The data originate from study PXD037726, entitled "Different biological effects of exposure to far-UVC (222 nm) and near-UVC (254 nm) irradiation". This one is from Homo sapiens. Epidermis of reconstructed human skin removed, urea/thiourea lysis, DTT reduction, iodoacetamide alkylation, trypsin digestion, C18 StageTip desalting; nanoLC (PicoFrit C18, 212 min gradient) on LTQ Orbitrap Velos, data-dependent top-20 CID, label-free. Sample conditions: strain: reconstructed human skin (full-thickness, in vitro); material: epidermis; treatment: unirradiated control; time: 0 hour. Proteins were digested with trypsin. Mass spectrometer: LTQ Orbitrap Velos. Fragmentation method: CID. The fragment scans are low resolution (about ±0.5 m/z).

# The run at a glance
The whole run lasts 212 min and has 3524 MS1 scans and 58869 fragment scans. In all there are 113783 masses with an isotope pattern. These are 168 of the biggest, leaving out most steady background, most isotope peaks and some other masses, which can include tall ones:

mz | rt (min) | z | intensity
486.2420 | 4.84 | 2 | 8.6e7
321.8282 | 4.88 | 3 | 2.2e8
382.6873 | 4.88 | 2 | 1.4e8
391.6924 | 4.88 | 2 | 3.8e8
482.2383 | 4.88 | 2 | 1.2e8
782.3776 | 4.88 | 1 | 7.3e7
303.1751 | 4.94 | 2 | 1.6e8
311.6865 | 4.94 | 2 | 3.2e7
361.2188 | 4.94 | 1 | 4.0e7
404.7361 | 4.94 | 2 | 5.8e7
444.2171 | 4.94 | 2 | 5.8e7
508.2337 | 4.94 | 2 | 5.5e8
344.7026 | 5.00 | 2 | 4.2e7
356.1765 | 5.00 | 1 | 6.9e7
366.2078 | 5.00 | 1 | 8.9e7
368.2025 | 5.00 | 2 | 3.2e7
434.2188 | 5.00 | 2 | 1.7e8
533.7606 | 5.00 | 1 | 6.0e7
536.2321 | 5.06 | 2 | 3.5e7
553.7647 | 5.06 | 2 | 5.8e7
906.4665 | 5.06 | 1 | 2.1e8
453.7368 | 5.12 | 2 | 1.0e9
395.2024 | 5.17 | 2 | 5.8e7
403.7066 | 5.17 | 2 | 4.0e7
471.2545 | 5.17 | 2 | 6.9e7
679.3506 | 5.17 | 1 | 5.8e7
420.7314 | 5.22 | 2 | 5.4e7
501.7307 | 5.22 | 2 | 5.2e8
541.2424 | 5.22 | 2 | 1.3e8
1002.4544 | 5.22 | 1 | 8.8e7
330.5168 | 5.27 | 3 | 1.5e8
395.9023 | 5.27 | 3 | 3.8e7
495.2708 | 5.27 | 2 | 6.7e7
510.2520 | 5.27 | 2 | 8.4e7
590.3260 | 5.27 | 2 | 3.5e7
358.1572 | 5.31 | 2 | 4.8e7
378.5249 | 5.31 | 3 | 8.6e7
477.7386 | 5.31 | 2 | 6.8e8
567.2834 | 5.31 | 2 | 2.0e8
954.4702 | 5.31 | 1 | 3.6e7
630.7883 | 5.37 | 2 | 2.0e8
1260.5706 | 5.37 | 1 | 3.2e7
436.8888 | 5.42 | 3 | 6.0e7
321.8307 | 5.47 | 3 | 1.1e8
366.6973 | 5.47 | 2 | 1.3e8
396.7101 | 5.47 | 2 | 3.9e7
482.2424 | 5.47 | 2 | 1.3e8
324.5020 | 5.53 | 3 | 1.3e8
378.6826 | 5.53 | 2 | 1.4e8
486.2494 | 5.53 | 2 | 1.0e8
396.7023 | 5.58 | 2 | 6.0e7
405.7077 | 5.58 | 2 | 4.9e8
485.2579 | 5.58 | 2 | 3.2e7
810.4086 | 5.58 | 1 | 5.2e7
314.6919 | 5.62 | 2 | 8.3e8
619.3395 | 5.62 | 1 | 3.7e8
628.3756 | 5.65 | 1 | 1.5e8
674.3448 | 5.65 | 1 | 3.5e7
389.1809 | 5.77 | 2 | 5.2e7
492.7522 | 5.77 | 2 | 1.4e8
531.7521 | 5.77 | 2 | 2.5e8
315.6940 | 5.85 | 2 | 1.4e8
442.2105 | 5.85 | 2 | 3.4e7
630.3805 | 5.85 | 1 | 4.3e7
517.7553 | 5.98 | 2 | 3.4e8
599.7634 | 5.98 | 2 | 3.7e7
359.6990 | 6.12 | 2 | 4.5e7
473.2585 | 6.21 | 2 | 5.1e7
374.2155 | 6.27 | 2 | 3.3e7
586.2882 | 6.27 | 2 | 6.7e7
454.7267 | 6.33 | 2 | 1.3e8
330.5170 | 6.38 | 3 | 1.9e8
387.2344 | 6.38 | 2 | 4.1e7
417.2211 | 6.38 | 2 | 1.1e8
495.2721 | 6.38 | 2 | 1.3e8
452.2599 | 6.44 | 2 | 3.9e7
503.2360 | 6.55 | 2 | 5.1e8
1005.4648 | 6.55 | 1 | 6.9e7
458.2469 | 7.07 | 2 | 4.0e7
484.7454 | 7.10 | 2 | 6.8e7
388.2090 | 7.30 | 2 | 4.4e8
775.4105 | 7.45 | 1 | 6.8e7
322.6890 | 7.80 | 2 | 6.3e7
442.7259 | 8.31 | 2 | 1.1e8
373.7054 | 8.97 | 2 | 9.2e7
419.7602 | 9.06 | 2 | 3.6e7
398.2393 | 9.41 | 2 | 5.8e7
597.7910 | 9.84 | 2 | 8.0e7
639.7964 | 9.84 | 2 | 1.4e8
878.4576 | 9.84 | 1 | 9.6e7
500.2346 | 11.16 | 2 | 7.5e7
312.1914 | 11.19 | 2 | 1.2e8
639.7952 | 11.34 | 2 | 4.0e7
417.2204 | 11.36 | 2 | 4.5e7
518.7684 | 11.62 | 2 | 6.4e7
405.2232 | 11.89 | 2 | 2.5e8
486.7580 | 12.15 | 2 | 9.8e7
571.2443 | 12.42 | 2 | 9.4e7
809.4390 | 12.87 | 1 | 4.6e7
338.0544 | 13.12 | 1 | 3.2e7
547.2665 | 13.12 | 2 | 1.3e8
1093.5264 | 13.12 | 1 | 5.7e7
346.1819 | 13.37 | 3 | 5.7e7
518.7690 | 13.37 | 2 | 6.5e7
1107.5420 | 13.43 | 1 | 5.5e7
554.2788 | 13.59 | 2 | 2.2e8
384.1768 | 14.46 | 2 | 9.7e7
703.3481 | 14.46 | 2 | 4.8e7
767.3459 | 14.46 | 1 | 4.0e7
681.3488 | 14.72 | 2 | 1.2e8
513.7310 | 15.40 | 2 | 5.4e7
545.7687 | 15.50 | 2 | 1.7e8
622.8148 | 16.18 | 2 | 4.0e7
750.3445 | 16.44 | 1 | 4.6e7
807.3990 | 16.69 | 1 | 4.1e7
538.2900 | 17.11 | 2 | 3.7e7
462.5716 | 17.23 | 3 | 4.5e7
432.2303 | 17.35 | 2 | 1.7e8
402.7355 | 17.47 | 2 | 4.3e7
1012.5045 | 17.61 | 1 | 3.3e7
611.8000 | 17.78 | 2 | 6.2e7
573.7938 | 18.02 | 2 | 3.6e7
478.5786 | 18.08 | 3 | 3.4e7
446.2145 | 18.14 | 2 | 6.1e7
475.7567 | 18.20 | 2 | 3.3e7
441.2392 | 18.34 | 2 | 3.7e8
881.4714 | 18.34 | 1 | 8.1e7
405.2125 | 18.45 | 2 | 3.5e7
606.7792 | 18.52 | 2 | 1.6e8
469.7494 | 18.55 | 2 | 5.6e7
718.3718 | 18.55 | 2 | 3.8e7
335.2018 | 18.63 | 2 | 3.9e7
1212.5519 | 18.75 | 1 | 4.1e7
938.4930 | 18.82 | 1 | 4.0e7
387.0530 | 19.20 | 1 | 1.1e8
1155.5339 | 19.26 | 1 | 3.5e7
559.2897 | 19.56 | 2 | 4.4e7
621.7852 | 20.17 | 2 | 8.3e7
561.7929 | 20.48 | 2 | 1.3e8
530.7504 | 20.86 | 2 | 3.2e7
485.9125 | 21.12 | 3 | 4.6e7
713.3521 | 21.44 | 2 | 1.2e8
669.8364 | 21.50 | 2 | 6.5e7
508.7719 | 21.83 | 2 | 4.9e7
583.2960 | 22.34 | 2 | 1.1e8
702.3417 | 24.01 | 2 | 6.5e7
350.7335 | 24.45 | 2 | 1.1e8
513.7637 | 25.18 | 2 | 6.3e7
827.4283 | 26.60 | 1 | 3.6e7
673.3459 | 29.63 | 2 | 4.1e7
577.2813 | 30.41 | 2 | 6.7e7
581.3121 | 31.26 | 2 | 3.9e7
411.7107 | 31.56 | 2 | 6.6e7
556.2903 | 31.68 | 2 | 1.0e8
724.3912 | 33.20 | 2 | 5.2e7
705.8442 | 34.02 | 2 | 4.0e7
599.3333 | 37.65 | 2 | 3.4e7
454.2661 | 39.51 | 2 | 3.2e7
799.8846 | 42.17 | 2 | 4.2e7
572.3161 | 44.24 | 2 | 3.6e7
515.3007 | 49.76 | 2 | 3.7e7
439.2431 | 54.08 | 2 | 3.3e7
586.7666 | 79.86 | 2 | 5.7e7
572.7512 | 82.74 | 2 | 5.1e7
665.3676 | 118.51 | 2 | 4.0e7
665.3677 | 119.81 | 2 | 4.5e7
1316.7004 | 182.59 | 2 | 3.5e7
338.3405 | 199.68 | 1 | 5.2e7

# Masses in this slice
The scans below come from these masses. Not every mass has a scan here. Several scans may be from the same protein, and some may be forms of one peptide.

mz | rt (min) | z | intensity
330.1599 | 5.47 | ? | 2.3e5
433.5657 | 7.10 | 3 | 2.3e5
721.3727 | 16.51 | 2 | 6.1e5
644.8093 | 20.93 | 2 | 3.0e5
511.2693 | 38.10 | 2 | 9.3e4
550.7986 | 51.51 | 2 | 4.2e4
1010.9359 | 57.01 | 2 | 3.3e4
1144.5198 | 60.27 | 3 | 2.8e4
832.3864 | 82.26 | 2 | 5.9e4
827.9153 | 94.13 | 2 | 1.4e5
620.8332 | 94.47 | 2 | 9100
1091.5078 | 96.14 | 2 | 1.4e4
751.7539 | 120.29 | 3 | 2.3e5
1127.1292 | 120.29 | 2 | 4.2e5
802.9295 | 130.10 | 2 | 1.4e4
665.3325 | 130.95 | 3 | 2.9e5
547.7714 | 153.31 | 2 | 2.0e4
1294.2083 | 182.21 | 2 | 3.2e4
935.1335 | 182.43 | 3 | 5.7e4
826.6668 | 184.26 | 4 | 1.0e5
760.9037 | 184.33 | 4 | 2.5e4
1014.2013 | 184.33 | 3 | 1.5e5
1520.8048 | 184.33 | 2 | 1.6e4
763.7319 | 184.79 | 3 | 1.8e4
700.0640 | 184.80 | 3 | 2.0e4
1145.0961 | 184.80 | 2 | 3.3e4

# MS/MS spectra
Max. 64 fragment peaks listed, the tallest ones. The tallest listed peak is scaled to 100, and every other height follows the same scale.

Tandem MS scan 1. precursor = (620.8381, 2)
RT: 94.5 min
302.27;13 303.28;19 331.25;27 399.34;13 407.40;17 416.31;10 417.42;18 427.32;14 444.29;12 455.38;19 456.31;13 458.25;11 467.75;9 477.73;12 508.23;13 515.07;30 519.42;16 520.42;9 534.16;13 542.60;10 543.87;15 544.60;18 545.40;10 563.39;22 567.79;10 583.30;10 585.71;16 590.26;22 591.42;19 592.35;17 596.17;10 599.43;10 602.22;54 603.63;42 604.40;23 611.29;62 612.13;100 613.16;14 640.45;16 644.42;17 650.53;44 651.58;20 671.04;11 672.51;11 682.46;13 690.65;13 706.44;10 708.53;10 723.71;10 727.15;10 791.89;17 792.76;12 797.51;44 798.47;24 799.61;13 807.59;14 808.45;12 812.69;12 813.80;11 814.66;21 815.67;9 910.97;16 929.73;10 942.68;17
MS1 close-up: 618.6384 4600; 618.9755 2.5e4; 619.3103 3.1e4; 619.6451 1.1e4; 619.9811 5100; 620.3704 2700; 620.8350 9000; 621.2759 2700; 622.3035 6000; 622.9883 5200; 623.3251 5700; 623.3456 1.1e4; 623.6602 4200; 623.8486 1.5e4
Top candidate: SNELFGSVIFK, probability 95%
Assignments: 303.28 is a3, 331.25 is b3, 407.40 is y3, 416.31 is a4, 427.32 is b4-NH3, 444.29 is b4, 612.13 is parent-H2O++, 650.53 is y6, 651.58 is y6 13C, 797.51 is y7, 798.47 is y7 13C

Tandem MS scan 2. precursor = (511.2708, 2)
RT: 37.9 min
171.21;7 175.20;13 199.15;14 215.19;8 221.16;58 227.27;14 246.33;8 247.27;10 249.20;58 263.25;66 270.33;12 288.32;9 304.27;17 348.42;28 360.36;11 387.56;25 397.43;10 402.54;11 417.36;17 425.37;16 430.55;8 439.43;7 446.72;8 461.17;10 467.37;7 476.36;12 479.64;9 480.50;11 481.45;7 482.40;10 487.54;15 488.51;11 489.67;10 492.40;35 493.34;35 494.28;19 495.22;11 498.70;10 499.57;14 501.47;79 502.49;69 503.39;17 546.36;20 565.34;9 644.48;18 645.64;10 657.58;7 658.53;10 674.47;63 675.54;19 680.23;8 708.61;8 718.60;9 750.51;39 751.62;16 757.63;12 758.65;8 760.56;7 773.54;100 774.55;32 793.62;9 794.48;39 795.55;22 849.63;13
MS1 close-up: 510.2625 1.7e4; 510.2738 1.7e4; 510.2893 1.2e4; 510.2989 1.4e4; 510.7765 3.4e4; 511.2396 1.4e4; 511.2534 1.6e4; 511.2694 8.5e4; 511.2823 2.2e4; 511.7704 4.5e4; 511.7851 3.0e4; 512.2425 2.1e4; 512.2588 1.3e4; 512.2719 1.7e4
Top candidate: TFVQELER, probability 99%
Assignments: 175.20 is y1, 221.16 is a2, 249.20 is b2, 304.27 is y2, 348.42 is b3, 387.56 is y6++, 417.36 is y3, 476.36 is b4, 546.36 is y4, 674.47 is y5, 675.54 is y5 13C, 718.60 is b6, 773.54 is y6, 774.55 is y6 13C

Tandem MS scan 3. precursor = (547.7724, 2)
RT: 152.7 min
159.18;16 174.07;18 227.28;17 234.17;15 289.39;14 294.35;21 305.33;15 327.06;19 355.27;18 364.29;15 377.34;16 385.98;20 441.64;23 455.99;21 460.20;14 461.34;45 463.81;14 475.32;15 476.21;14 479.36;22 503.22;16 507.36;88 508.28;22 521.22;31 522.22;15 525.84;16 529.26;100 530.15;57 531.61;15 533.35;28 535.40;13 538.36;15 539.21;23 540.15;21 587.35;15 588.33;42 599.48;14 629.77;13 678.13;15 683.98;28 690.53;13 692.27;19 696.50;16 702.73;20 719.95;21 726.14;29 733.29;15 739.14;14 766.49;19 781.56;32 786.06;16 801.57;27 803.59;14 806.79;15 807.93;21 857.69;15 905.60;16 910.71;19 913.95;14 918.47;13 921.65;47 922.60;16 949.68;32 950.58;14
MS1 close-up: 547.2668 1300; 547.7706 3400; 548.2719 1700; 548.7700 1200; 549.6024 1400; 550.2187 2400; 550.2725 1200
Top candidate: [Acetyl]-MDWLNVFK, probability 99%
Assignments: 159.18 is immonium W, 174.07 is b1, 289.39 is b2, 294.35 is y2, 461.34 is y7++, 475.32 is b3, 507.36 is y4, 508.28 is y4 13C, 539.21 is parent-H2O++, 588.33 is b4, 801.57 is b6, 806.79 is y6, 921.65 is y7, 922.60 is y7 13C

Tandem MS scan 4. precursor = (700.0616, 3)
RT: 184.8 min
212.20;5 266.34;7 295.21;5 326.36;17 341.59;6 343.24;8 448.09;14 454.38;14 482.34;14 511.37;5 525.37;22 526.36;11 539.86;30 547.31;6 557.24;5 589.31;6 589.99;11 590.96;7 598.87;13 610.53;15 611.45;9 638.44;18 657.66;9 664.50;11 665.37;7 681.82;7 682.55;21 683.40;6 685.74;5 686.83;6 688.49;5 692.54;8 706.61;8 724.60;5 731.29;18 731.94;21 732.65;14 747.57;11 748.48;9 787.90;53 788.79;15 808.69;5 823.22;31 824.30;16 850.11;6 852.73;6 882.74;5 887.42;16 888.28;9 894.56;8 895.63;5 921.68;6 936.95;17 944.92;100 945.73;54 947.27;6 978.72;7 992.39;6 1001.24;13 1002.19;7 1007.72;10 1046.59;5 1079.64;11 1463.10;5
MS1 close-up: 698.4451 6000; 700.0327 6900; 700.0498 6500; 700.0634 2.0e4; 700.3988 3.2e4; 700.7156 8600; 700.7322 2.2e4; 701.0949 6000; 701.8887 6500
Top candidate: PLDQAIGLLVAIFHKYSGR, probability 99%
Assignments: 326.36 is b3, 448.09 is y7++, 454.38 is b4, 482.34 is y4, 525.37 is b5, 539.86 is y9++ or b15+++, 610.53 is y5 or a6, 638.44 is b6, 731.29 is y13++, 747.57 is y6, 787.90 is y14++, 808.69 is b8, 823.22 is y15++, 887.42 is y16++, 894.56 is y7, 895.63 is y7 13C, 921.68 is b9, 944.92 is y17++, 992.39 is y18-H2O++, 1001.24 is y18++, 1007.72 is y8

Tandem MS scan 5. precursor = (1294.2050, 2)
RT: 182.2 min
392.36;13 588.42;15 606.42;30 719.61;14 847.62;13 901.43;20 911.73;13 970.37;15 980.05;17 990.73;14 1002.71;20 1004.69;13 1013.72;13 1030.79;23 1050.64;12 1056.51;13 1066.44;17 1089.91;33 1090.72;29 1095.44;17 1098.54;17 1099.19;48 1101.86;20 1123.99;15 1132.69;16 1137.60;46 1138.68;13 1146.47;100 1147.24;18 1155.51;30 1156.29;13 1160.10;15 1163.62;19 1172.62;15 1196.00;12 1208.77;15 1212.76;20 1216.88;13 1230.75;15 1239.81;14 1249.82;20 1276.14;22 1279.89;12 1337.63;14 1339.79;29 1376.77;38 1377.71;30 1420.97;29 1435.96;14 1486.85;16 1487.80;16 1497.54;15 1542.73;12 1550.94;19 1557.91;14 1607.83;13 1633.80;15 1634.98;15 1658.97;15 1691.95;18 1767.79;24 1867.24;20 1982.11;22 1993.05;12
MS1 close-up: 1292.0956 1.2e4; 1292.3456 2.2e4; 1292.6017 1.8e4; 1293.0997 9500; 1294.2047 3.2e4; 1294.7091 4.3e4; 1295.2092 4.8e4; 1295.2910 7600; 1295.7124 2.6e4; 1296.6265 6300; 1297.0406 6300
Top candidate: GFGLSPTVGLTAFKPFFVDLTLPY, probability 90%
Assignments: 392.36 is y3, 588.42 is y5-H2O, 606.42 is y5, 911.73 is b10-H2O, 1002.71 is a11, 1030.79 is b11, 1089.91 is b21-H2O++, 1146.47 is b22-H2O++, 1163.62 is y21++, 1230.75 is b13-H2O, 1339.79 is y11, 1376.77 is b14, 1377.71 is b14 13C, 1486.85 is y12, 1487.80 is y12 13C, 1557.91 is y13, 1658.97 is y14, 1867.24 is b18, 1982.11 is b19

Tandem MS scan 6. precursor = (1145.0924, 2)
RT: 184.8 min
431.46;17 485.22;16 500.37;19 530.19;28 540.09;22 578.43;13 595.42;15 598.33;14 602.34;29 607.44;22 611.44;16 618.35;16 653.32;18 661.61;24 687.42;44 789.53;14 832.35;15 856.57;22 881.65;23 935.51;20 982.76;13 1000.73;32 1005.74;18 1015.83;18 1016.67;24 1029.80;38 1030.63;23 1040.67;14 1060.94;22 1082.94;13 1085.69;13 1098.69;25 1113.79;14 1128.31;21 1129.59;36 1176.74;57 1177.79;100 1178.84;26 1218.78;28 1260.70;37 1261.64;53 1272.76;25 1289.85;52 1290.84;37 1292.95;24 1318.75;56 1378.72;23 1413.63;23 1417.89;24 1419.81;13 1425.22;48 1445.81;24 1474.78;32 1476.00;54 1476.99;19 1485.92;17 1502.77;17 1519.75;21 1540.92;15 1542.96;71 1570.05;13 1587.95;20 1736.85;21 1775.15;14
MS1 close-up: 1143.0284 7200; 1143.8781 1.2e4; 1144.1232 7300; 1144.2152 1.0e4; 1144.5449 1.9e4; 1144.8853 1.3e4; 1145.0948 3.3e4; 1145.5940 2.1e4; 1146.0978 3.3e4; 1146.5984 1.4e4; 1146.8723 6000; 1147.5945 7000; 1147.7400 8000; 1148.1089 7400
Top candidate: ANC[Carbamidomethyl]VAWLGGAIFGALQDILGSR, probability 90%
Assignments: 1000.73 is b10, 1029.80 is y10, 1030.63 is y10 13C, 1085.69 is a11, 1113.79 is b11, 1176.74 is y11, 1260.70 is b12, 1272.76 is y12-NH3, 1289.85 is y12, 1290.84 is y12 13C, 1417.89 is y14, 1474.78 is y15, 1587.95 is y16

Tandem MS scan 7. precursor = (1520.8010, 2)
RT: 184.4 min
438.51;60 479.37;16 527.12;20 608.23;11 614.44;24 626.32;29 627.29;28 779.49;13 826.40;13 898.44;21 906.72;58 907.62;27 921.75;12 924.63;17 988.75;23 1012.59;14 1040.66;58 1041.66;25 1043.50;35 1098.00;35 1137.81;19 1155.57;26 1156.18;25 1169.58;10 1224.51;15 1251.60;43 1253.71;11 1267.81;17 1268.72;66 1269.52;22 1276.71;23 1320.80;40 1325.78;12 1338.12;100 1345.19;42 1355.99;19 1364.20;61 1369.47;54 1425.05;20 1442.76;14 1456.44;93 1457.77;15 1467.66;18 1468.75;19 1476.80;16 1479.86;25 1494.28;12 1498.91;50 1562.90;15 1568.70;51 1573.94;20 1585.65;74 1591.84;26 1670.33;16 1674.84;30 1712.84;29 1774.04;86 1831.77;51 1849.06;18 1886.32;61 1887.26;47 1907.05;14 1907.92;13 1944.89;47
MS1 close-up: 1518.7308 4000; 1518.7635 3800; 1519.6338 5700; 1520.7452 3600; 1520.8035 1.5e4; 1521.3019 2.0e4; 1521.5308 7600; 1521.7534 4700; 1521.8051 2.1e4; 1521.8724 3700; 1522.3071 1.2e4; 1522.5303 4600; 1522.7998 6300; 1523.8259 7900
Top candidate: HNFQVEAVDDITSETSGILQDLLLALAK, probability 90%
Assignments: 527.12 is b4, 608.23 is b5-H2O, 626.32 is b5, 826.40 is b7, 1012.59 is a9, 1040.66 is b9, 1041.66 is b9 13C, 1098.00 is y10, 1137.81 is b10-H2O, 1155.57 is b10, 1251.60 is b11-NH3, 1267.81 is y12, 1268.72 is b11, 1355.99 is b25++, 1369.47 is b12, 1585.65 is b14, 1774.04 is b16, 1886.32 is y18, 1887.26 is y18 13C

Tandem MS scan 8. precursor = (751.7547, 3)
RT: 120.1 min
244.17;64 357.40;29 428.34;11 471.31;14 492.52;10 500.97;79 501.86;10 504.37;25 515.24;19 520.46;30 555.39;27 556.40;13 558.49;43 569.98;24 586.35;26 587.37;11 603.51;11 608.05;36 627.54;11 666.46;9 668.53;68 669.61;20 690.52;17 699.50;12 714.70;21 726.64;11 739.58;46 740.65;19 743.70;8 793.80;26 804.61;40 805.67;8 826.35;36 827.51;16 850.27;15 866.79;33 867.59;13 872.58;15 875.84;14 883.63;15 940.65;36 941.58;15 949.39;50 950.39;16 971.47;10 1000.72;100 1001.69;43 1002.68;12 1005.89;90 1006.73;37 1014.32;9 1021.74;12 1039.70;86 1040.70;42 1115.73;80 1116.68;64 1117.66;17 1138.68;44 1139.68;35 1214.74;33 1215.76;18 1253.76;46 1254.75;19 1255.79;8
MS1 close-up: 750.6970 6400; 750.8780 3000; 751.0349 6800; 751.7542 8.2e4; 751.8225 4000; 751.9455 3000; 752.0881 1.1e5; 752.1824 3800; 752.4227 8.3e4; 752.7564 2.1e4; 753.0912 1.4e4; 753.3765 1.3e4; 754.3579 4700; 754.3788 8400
Top candidate: LLEAQIASGGVVDPVNSVFLPK, probability 99%
Assignments: 244.17 is y2, 357.40 is y3, 500.97 is y9++, 504.37 is y4, 520.46 is b11++, 555.39 is b5, 556.40 is b5 13C, 558.49 is y10++, 569.98 is b12++, 603.51 is y5, 608.05 is y11++, 627.54 is b13++, 668.53 is b6, 669.61 is b6 13C, 690.52 is y6, 714.70 is y14++, 739.58 is b7, 740.65 is b7 13C, 793.80 is y16++, 804.61 is y7, 805.67 is y7 13C, 826.35 is b17++, 850.27 is y17++, 866.79 is b18-H2O++, 875.84 is b18++, 883.63 is b9, 940.65 is b10, 941.58 is b10 13C, 949.39 is b19++, 1000.72 is y9, 1001.69 is y9 13C, 1005.89 is b20++, 1014.32 is y20++, 1039.70 is b11, 1040.70 is b11 13C, 1115.73 is y10, 1116.68 is y10 13C, 1138.68 is b12, 1139.68 is b12 13C, 1214.74 is y11, 1215.76 is y11 13C, 1253.76 is b13, 1254.75 is b13 13C

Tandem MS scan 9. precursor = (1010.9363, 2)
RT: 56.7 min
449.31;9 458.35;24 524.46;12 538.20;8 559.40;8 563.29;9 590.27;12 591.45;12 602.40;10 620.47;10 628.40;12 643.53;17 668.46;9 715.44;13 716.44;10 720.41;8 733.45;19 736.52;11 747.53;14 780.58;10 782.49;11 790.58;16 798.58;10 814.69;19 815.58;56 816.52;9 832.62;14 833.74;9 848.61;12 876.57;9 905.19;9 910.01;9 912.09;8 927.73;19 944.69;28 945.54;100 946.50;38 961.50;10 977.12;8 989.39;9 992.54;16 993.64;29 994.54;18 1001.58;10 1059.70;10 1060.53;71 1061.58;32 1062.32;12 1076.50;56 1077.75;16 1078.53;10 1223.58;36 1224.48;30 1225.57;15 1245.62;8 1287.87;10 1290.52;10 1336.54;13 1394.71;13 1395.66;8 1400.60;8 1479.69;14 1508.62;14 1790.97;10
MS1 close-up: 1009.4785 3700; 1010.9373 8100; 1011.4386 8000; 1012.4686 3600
Top candidate: ALVDNDGLYDPDC[Carbamidomethyl]DPEGR, probability 99%
Assignments: 458.35 is y4, 628.40 is b6, 668.46 is b7-NH3, 715.44 is y6-H2O, 733.45 is y6, 780.58 is b8-H2O, 798.58 is b8, 848.61 is y7, 945.54 is y8, 946.50 is y8 13C, 961.50 is b9, 1059.70 is b10-NH3, 1060.53 is y9, 1061.58 is y9 13C, 1076.50 is b10, 1223.58 is y10, 1224.48 is y10 13C, 1336.54 is y11, 1508.62 is y13

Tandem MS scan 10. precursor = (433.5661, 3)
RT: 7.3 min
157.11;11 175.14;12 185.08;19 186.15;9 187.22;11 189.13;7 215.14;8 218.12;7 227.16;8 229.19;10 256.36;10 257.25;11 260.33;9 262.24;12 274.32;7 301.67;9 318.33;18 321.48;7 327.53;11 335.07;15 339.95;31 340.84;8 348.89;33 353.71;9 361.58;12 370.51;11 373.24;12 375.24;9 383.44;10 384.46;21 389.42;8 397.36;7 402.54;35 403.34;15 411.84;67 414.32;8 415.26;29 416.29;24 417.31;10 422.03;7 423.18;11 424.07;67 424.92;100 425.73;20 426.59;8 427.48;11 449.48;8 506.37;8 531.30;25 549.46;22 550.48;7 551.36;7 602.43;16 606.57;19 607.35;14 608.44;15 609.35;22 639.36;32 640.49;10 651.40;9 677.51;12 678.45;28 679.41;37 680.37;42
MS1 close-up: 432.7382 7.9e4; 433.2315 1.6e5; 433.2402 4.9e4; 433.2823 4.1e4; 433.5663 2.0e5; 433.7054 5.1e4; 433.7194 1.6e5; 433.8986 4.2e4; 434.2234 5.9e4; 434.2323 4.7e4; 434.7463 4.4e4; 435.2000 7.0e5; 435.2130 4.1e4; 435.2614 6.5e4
Top candidate: ASRPVQEQGGAKA, probability 90%
Assignments: 218.12 is y2, 256.36 is b5++, 531.30 is y6, 639.36 is b6, 640.49 is b6 13C

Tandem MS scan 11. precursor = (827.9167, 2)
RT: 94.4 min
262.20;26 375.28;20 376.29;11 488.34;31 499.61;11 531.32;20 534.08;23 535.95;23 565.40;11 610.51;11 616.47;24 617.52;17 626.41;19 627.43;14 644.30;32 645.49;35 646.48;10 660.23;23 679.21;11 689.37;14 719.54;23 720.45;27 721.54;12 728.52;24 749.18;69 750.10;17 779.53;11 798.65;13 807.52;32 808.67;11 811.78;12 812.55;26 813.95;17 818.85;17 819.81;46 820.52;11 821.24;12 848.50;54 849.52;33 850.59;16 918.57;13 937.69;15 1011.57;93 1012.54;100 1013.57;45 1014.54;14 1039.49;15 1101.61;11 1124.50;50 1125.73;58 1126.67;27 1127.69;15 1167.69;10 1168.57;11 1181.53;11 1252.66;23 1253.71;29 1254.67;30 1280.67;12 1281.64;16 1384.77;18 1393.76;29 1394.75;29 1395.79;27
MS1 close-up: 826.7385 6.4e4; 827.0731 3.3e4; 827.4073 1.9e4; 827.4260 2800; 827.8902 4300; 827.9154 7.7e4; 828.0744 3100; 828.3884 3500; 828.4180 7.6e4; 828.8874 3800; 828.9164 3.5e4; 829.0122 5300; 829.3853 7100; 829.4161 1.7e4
Top candidate: VTAMQLYECQLIDK, probability 99%
Assignments: 262.20 is y2, 375.28 is y3, 488.34 is y4, 531.32 is b5, 616.47 is y5, 626.41 is b6-H2O, 644.30 is b6, 719.54 is y6, 779.53 is a7, 807.52 is b7, 808.67 is b7 13C, 818.85 is parent-H2O++, 819.81 is parent-NH3++, 848.50 is y7, 849.52 is y7 13C, 918.57 is b8-H2O, 1011.57 is y8, 1039.49 is b9, 1124.50 is y9, 1167.69 is b10, 1252.66 is y10, 1280.67 is b11, 1393.76 is b12, 1394.75 is b12 13C

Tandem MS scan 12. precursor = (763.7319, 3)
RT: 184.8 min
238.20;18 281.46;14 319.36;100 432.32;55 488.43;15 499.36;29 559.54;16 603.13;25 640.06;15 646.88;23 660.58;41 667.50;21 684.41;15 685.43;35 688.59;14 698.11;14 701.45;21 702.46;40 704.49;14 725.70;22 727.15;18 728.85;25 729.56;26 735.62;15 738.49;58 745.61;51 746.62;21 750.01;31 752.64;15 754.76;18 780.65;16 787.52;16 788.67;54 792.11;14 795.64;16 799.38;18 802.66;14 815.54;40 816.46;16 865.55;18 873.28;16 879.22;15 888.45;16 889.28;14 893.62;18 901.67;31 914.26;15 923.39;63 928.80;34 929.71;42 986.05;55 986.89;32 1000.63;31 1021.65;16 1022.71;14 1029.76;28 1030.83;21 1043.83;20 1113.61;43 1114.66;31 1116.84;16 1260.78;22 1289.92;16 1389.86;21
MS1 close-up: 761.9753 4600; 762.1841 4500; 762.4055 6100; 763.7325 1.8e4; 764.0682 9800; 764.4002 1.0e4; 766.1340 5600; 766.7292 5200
The same neutral mass as scan 6, in a different charge state and at about the same time. The peaks in common include that scan's b10, b11, b12, y10 and y12.
Top candidate: ANC[Carbamidomethyl]VAWLGGAIFGALQDILGSR, probability 99%
Assignments: 319.36 is y3, 432.32 is y4, 488.43 is a5, 499.36 is b5-NH3, 660.58 is y6, 684.41 is b6-H2O, 685.43 is b6-NH3, 702.46 is b6, 787.52 is a7, 788.67 is y7, 815.54 is b7 or b16++, 873.28 is b17++, 901.67 is y8, 914.26 is y18-H2O++, 923.39 is y18++, 929.71 is b18++ or b9, 986.05 is b19++, 1000.63 is b10, 1029.76 is y10, 1030.83 is y10 13C, 1043.83 is y20-H2O++, 1113.61 is b11, 1114.66 is b11 13C, 1260.78 is b12, 1289.92 is y12

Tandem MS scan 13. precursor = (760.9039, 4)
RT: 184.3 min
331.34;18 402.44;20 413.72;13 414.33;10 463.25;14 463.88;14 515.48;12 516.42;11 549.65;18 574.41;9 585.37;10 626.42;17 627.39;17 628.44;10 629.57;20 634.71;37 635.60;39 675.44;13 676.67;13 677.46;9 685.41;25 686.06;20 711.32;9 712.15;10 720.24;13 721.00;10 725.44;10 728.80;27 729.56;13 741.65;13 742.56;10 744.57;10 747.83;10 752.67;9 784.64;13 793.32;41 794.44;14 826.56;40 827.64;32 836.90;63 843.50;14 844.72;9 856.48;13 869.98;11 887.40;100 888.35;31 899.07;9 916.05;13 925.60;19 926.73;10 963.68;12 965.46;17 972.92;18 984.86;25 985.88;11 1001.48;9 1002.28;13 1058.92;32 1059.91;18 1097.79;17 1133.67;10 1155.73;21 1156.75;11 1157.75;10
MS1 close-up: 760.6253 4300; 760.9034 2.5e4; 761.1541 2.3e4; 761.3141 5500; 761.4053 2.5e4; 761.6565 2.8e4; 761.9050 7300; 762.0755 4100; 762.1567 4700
Same neutral mass as scan 7, at another charge and at about the same time. The peaks in common include that scan's b5, b7, b10 and y10.
Top candidate: HNFQVEAVDDITSETSGILQDLLLALAK, probability 99%
Assignments: 331.34 is y3, 402.44 is y4, 515.48 is y5, 549.65 is y10++, 626.42 is b5, 634.71 is y12++ or b11++, 728.80 is y14++, 741.65 is y7, 793.32 is y15++, 826.56 is b7, 836.90 is y16++, 887.40 is y17++ or b16++, 916.05 is b17++, 925.60 is b8, 926.73 is b8 13C, 984.86 is y9, 985.88 is y9 13C, 1001.48 is y19++, 1058.92 is y20++, 1097.79 is y10, 1155.73 is b10, 1156.75 is b10 13C

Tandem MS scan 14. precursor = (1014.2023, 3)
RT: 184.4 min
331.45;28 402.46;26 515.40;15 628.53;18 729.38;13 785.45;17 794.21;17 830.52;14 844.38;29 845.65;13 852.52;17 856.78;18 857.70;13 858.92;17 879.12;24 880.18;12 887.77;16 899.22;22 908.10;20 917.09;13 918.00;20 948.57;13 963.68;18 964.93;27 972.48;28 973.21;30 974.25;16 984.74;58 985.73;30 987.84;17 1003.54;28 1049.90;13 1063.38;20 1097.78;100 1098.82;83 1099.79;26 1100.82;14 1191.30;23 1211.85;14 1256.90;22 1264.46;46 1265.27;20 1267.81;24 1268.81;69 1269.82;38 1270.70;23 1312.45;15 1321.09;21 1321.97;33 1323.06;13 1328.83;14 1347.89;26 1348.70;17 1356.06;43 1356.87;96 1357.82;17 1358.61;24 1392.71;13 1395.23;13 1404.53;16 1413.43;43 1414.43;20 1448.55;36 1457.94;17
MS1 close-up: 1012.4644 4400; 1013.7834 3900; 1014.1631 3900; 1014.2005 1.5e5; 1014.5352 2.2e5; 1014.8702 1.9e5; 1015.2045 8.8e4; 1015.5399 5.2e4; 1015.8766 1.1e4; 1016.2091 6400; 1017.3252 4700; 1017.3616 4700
Same neutral mass as scan 13, at another charge and at about the same time. Recurring here: scan 13's y3, y4, y5, y9 and y10.
Top candidate: HNFQVEAVDDITSETSGILQDLLLALAK, probability 90%
Assignments: 331.45 is y3, 402.46 is y4, 515.40 is y5, 628.53 is y6, 844.38 is b15++, 856.78 is y8, 963.68 is b18-H2O++, 972.48 is b18++, 984.74 is y9, 985.73 is y9 13C, 1097.78 is y10, 1098.82 is y10 13C, 1267.81 is y12, 1268.81 is b11, 1269.82 is b11 13C, 1321.97 is y25++, 1356.06 is b25++, 1395.23 is y26++

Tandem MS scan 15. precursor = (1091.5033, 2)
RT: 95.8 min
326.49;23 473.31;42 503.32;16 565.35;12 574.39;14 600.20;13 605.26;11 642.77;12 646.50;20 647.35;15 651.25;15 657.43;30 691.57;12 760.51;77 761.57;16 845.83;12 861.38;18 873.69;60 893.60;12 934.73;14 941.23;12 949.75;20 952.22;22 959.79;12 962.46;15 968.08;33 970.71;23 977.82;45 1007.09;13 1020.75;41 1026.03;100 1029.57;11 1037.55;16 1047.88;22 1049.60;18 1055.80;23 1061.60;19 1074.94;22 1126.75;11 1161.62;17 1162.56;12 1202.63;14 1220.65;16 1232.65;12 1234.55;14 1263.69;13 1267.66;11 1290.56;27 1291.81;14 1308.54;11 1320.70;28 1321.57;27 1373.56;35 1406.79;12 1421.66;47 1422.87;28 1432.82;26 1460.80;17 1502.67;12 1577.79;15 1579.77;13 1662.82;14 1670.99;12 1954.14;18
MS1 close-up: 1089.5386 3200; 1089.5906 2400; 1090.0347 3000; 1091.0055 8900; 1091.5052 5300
Top candidate: MPPYDEQTQAFIDAAQEAR as its M+1 isotope, probability 80%; alternatively MPPYDEQTQ[Deamidated]AFIDAAQEAR, probability 5%
Assignments (best match): 326.49 is b3, 503.32 is y4, 574.39 is y5, 760.51 is y7, 761.57 is y7 13C, 861.38 is b7, 873.69 is y8, 962.46 is b8, 968.08 is y17-H2O++, 1020.75 is y9, 1161.62 is b10, 1162.56 is b10 13C, 1202.63 is y11-NH3, 1290.56 is b11-H2O, 1308.54 is b11, 1320.70 is y12, 1321.57 is y12 13C, 1421.66 is b12, 1577.79 is y14

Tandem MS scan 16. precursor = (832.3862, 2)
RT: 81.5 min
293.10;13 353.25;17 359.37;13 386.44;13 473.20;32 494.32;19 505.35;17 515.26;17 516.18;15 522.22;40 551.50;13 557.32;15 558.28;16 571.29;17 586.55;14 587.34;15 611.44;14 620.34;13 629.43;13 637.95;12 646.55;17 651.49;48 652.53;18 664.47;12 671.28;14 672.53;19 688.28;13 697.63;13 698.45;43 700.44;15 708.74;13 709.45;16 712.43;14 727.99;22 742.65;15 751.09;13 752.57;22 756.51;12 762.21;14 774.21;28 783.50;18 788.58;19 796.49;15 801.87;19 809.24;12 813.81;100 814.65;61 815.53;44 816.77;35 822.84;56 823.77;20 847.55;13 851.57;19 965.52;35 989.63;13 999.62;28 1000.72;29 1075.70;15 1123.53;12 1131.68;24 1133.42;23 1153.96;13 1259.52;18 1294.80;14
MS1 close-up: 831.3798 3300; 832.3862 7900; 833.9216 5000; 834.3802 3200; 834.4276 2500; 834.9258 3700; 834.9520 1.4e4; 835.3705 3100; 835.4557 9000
Top candidate: EGSSPKHQDHTTDPK, probability 50%
Assignments: 359.37 is y3, 558.28 is a6, 586.55 is b6, 698.45 is y6, 796.49 is y7-NH3, 813.81 is y7, 814.65 is y7 13C, 851.57 is b8

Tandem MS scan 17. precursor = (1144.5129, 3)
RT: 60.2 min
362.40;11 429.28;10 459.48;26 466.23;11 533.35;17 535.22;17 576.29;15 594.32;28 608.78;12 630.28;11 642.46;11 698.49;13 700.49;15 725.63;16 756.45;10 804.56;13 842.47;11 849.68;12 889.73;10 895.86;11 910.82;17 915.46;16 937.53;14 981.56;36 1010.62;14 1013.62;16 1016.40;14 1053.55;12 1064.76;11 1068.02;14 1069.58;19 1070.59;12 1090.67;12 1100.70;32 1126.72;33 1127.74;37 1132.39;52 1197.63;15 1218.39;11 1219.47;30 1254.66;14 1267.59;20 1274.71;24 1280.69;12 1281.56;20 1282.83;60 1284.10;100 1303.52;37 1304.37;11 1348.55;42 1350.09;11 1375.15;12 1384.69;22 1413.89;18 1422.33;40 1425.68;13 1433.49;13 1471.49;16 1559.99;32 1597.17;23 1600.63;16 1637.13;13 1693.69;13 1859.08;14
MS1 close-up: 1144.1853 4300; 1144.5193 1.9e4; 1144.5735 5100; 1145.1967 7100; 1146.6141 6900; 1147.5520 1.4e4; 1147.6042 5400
Top candidate: SPEYSTAMGAGGGHPEAFESSTPLHQ[Deamidated]AEDSQVR, probability 55%; alternatively SPEYSTAMGAGGGHPEAFESSTPLHQAEDSQ[Deamidated]VR, probability 20%
Assignments (best match): 756.45 is b16-H2O++ or y20+++, 804.56 is y7, 915.46 is y8-H2O, 1016.40 is y18++, 1053.55 is y9-NH3 or b31+++, 1219.47 is y23++, 1254.66 is y24++, 1280.69 is y11, 1282.83 is y25++, 1303.52 is b14, 1304.37 is b14 13C, 1348.55 is y26++, 1350.09 is b27++, 1375.15 is y27-H2O++, 1425.68 is y28-H2O++, 1559.99 is y30++, 1600.63 is b17

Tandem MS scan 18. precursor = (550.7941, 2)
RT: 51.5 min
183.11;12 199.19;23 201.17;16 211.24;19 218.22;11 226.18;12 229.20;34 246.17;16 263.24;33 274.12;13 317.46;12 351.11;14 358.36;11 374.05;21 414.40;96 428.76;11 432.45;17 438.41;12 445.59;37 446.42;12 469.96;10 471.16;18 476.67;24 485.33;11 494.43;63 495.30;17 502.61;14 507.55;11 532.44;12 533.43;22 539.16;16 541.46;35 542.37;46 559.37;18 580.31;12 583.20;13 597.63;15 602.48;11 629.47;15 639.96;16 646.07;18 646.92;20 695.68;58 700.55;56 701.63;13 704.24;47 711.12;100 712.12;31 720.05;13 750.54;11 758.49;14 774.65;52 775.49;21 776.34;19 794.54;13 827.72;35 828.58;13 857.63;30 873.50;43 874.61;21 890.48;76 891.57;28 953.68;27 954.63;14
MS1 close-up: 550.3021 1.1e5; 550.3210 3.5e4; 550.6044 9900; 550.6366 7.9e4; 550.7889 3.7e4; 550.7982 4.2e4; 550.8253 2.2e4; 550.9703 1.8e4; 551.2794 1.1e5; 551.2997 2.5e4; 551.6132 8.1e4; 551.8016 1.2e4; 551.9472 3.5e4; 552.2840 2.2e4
Top candidate: NLEGGAGEVVR, probability 55%; alternatively PIDVATDEIK, probability 5%
Assignments (best match): 211.24 is b2-NH3, 274.12 is y2, 414.40 is b4, 471.16 is b5, 502.61 is y4, 559.37 is y5, 827.72 is b9, 828.58 is b9 13C, 873.50 is y9, 874.61 is y9 13C

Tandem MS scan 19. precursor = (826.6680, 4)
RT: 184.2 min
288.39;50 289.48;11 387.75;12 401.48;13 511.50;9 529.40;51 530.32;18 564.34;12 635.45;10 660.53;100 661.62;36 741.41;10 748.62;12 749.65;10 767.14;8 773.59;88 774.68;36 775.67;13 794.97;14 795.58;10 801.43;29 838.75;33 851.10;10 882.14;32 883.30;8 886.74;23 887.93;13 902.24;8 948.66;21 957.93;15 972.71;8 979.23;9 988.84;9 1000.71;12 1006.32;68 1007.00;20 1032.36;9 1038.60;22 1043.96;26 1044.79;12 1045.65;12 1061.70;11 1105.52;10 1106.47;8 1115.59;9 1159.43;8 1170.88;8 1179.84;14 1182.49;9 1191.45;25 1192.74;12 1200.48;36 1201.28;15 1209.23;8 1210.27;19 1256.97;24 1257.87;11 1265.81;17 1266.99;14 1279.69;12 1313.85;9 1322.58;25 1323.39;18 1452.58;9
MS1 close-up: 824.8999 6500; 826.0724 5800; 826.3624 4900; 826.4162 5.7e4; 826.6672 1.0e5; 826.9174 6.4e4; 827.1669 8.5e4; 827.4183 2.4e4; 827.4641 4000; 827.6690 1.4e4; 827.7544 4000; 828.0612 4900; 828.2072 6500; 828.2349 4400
Top candidate: TAFDEAIAELDTLSEESYKDSTLIMQLLR as its M+1 isotope, probability 65%; alternatively TAFDEAIAELDTLSEESYKDSTLIMQ[Deamidated]LLR, probability 15%
Assignments (best match): 288.39 is y2, 401.48 is y3, 511.50 is y4-H2O, 529.40 is y4, 530.32 is y4 13C, 564.34 is b5, 635.45 is b6, 660.53 is y5, 661.62 is y5 13C, 773.59 is y6, 774.68 is y6 13C, 794.97 is b15-H2O++, 801.43 is b8-H2O, 886.74 is y7, 887.93 is y7 13C, 1061.70 is b10, 1209.23 is b22++, 1256.97 is b23-H2O++, 1265.81 is b23++, 1322.58 is b24++

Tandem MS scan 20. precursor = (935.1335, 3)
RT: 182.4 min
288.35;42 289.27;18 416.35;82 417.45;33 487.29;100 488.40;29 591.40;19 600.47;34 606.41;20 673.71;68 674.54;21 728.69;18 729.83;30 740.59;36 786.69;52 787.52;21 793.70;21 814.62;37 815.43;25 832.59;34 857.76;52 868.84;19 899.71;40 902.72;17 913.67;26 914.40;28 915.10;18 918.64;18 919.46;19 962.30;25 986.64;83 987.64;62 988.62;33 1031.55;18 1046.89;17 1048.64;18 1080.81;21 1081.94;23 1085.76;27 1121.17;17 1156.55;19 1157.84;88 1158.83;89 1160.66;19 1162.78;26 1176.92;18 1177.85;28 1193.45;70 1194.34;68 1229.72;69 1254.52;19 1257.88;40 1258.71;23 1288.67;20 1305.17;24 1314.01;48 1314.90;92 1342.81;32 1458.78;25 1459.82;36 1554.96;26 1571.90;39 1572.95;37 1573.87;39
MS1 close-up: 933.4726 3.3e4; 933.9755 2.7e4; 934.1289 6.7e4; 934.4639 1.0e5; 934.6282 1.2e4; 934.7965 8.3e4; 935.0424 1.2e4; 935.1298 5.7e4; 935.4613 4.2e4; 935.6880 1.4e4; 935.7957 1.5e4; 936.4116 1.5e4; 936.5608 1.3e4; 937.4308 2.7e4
Top candidate: VKDQEEELDEQAGTIQMLEQAKLR as its M+2 isotope, probability 40%; alternatively VKDQEEELDEQ[Deamidated]AGTIQMLEQAKLR as its M+1 isotope, probability 10%; alternatively VKDQ[Deamidated]EEELDEQAGTIQMLEQAKLR as its M+1 isotope, probability 10%
Assignments (best match): 288.35 is y2, 416.35 is y3, 487.29 is y4 or y13+++, 600.47 is b5, 857.76 is y7, 1193.45 is b21++, 1229.72 is y10, 1257.88 is b22++, 1458.78 is y13

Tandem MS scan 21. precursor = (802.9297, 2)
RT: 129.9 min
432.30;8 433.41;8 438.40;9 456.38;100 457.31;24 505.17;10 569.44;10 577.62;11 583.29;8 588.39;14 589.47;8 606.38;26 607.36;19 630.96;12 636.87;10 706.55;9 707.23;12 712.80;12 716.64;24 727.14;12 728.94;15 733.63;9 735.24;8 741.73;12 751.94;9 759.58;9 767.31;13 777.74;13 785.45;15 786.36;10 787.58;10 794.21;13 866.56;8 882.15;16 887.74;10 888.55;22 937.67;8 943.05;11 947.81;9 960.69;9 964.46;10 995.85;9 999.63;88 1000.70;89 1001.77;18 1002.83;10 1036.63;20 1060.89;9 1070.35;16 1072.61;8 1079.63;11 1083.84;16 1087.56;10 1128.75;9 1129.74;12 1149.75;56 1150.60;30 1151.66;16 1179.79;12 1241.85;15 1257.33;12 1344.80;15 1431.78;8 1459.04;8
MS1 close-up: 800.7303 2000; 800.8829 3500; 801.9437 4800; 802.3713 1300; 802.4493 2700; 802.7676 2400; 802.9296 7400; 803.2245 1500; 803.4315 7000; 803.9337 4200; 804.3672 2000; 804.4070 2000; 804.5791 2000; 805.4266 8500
Top candidate: SYLLEPWFLPPSR, probability 99%
Assignments: 456.38 is y4, 457.31 is y4 13C, 569.44 is y5, 588.39 is b5-H2O, 606.38 is b5, 716.64 is y6, 759.58 is y12++, 794.21 is parent-H2O++, 999.63 is y8, 1036.63 is b8, 1128.75 is y9, 1149.75 is b9, 1150.60 is b9 13C, 1241.85 is y10

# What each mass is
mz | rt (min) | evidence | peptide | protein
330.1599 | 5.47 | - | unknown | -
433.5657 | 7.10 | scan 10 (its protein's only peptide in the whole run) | ASRPVQEQGGAKA | TNFRSF11A (rests on one peptide)
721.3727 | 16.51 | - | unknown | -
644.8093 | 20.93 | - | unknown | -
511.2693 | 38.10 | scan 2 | TFVQELER | MYO18A
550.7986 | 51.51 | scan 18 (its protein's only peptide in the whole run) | NLEGGAGEVVR (uncertain) | DOCK8-AS1, if the peptide is right (rests on one peptide)
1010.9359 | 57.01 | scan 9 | ALVDNDGLYDPDC[Carbamidomethyl]DPEGR | TACSTD2
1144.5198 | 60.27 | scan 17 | SPEYSTAMGAGGGHPEAFESSTPLHQ[Deamidated]AEDSQVR (uncertain) | A2ML1, if the peptide is right
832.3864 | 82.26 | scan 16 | EGSSPKHQDHTTDPK (only a guess) | MAST4, if the peptide is right
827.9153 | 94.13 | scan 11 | VTAMQLYECQLIDK | DSP
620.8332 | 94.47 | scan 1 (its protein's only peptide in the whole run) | SNELFGSVIFK | ABCA12 (rests on one peptide)
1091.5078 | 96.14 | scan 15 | MPPYDEQTQAFIDAAQEAR as its M+1 isotope (uncertain) | PRKCSH
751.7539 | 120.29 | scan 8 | LLEAQIASGGVVDPVNSVFLPK | DSP
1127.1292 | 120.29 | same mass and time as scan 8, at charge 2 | LLEAQIASGGVVDPVNSVFLPK | DSP
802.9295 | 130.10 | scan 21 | SYLLEPWFLPPSR | MAST4
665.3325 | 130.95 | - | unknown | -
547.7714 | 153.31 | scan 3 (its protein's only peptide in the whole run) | [Acetyl]-MDWLNVFK | NCK1 (rests on one peptide)
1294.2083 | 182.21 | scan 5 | GFGLSPTVGLTAFKPFFVDLTLPY | A2ML1
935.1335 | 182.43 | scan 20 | VKDQEEELDEQAGTIQMLEQAKLR as its M+2 isotope (only a guess) | MYO18A, if the peptide is right
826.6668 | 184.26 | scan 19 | TAFDEAIAELDTLSEESYKDSTLIMQLLR as its M+1 isotope (uncertain) | YWHAZ, if the peptide is right
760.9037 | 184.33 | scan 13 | HNFQVEAVDDITSETSGILQDLLLALAK | ANXA9
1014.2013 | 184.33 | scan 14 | HNFQVEAVDDITSETSGILQDLLLALAK | ANXA9
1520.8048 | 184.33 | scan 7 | HNFQVEAVDDITSETSGILQDLLLALAK | ANXA9
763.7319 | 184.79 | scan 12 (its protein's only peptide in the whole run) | ANC[Carbamidomethyl]VAWLGGAIFGALQDILGSR | ACTR10 (rests on one peptide)
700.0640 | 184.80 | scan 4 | PLDQAIGLLVAIFHKYSGR | S100A6
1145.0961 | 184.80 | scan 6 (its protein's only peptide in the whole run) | ANC[Carbamidomethyl]VAWLGGAIFGALQDILGSR | ACTR10 (rests on one peptide)

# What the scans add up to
- Scans 8 and 11: 2 peptides of Desmoplakin (DSP, P15924). These scans cover residues 1975-1988 and 2124-2145 of its 2871 residues.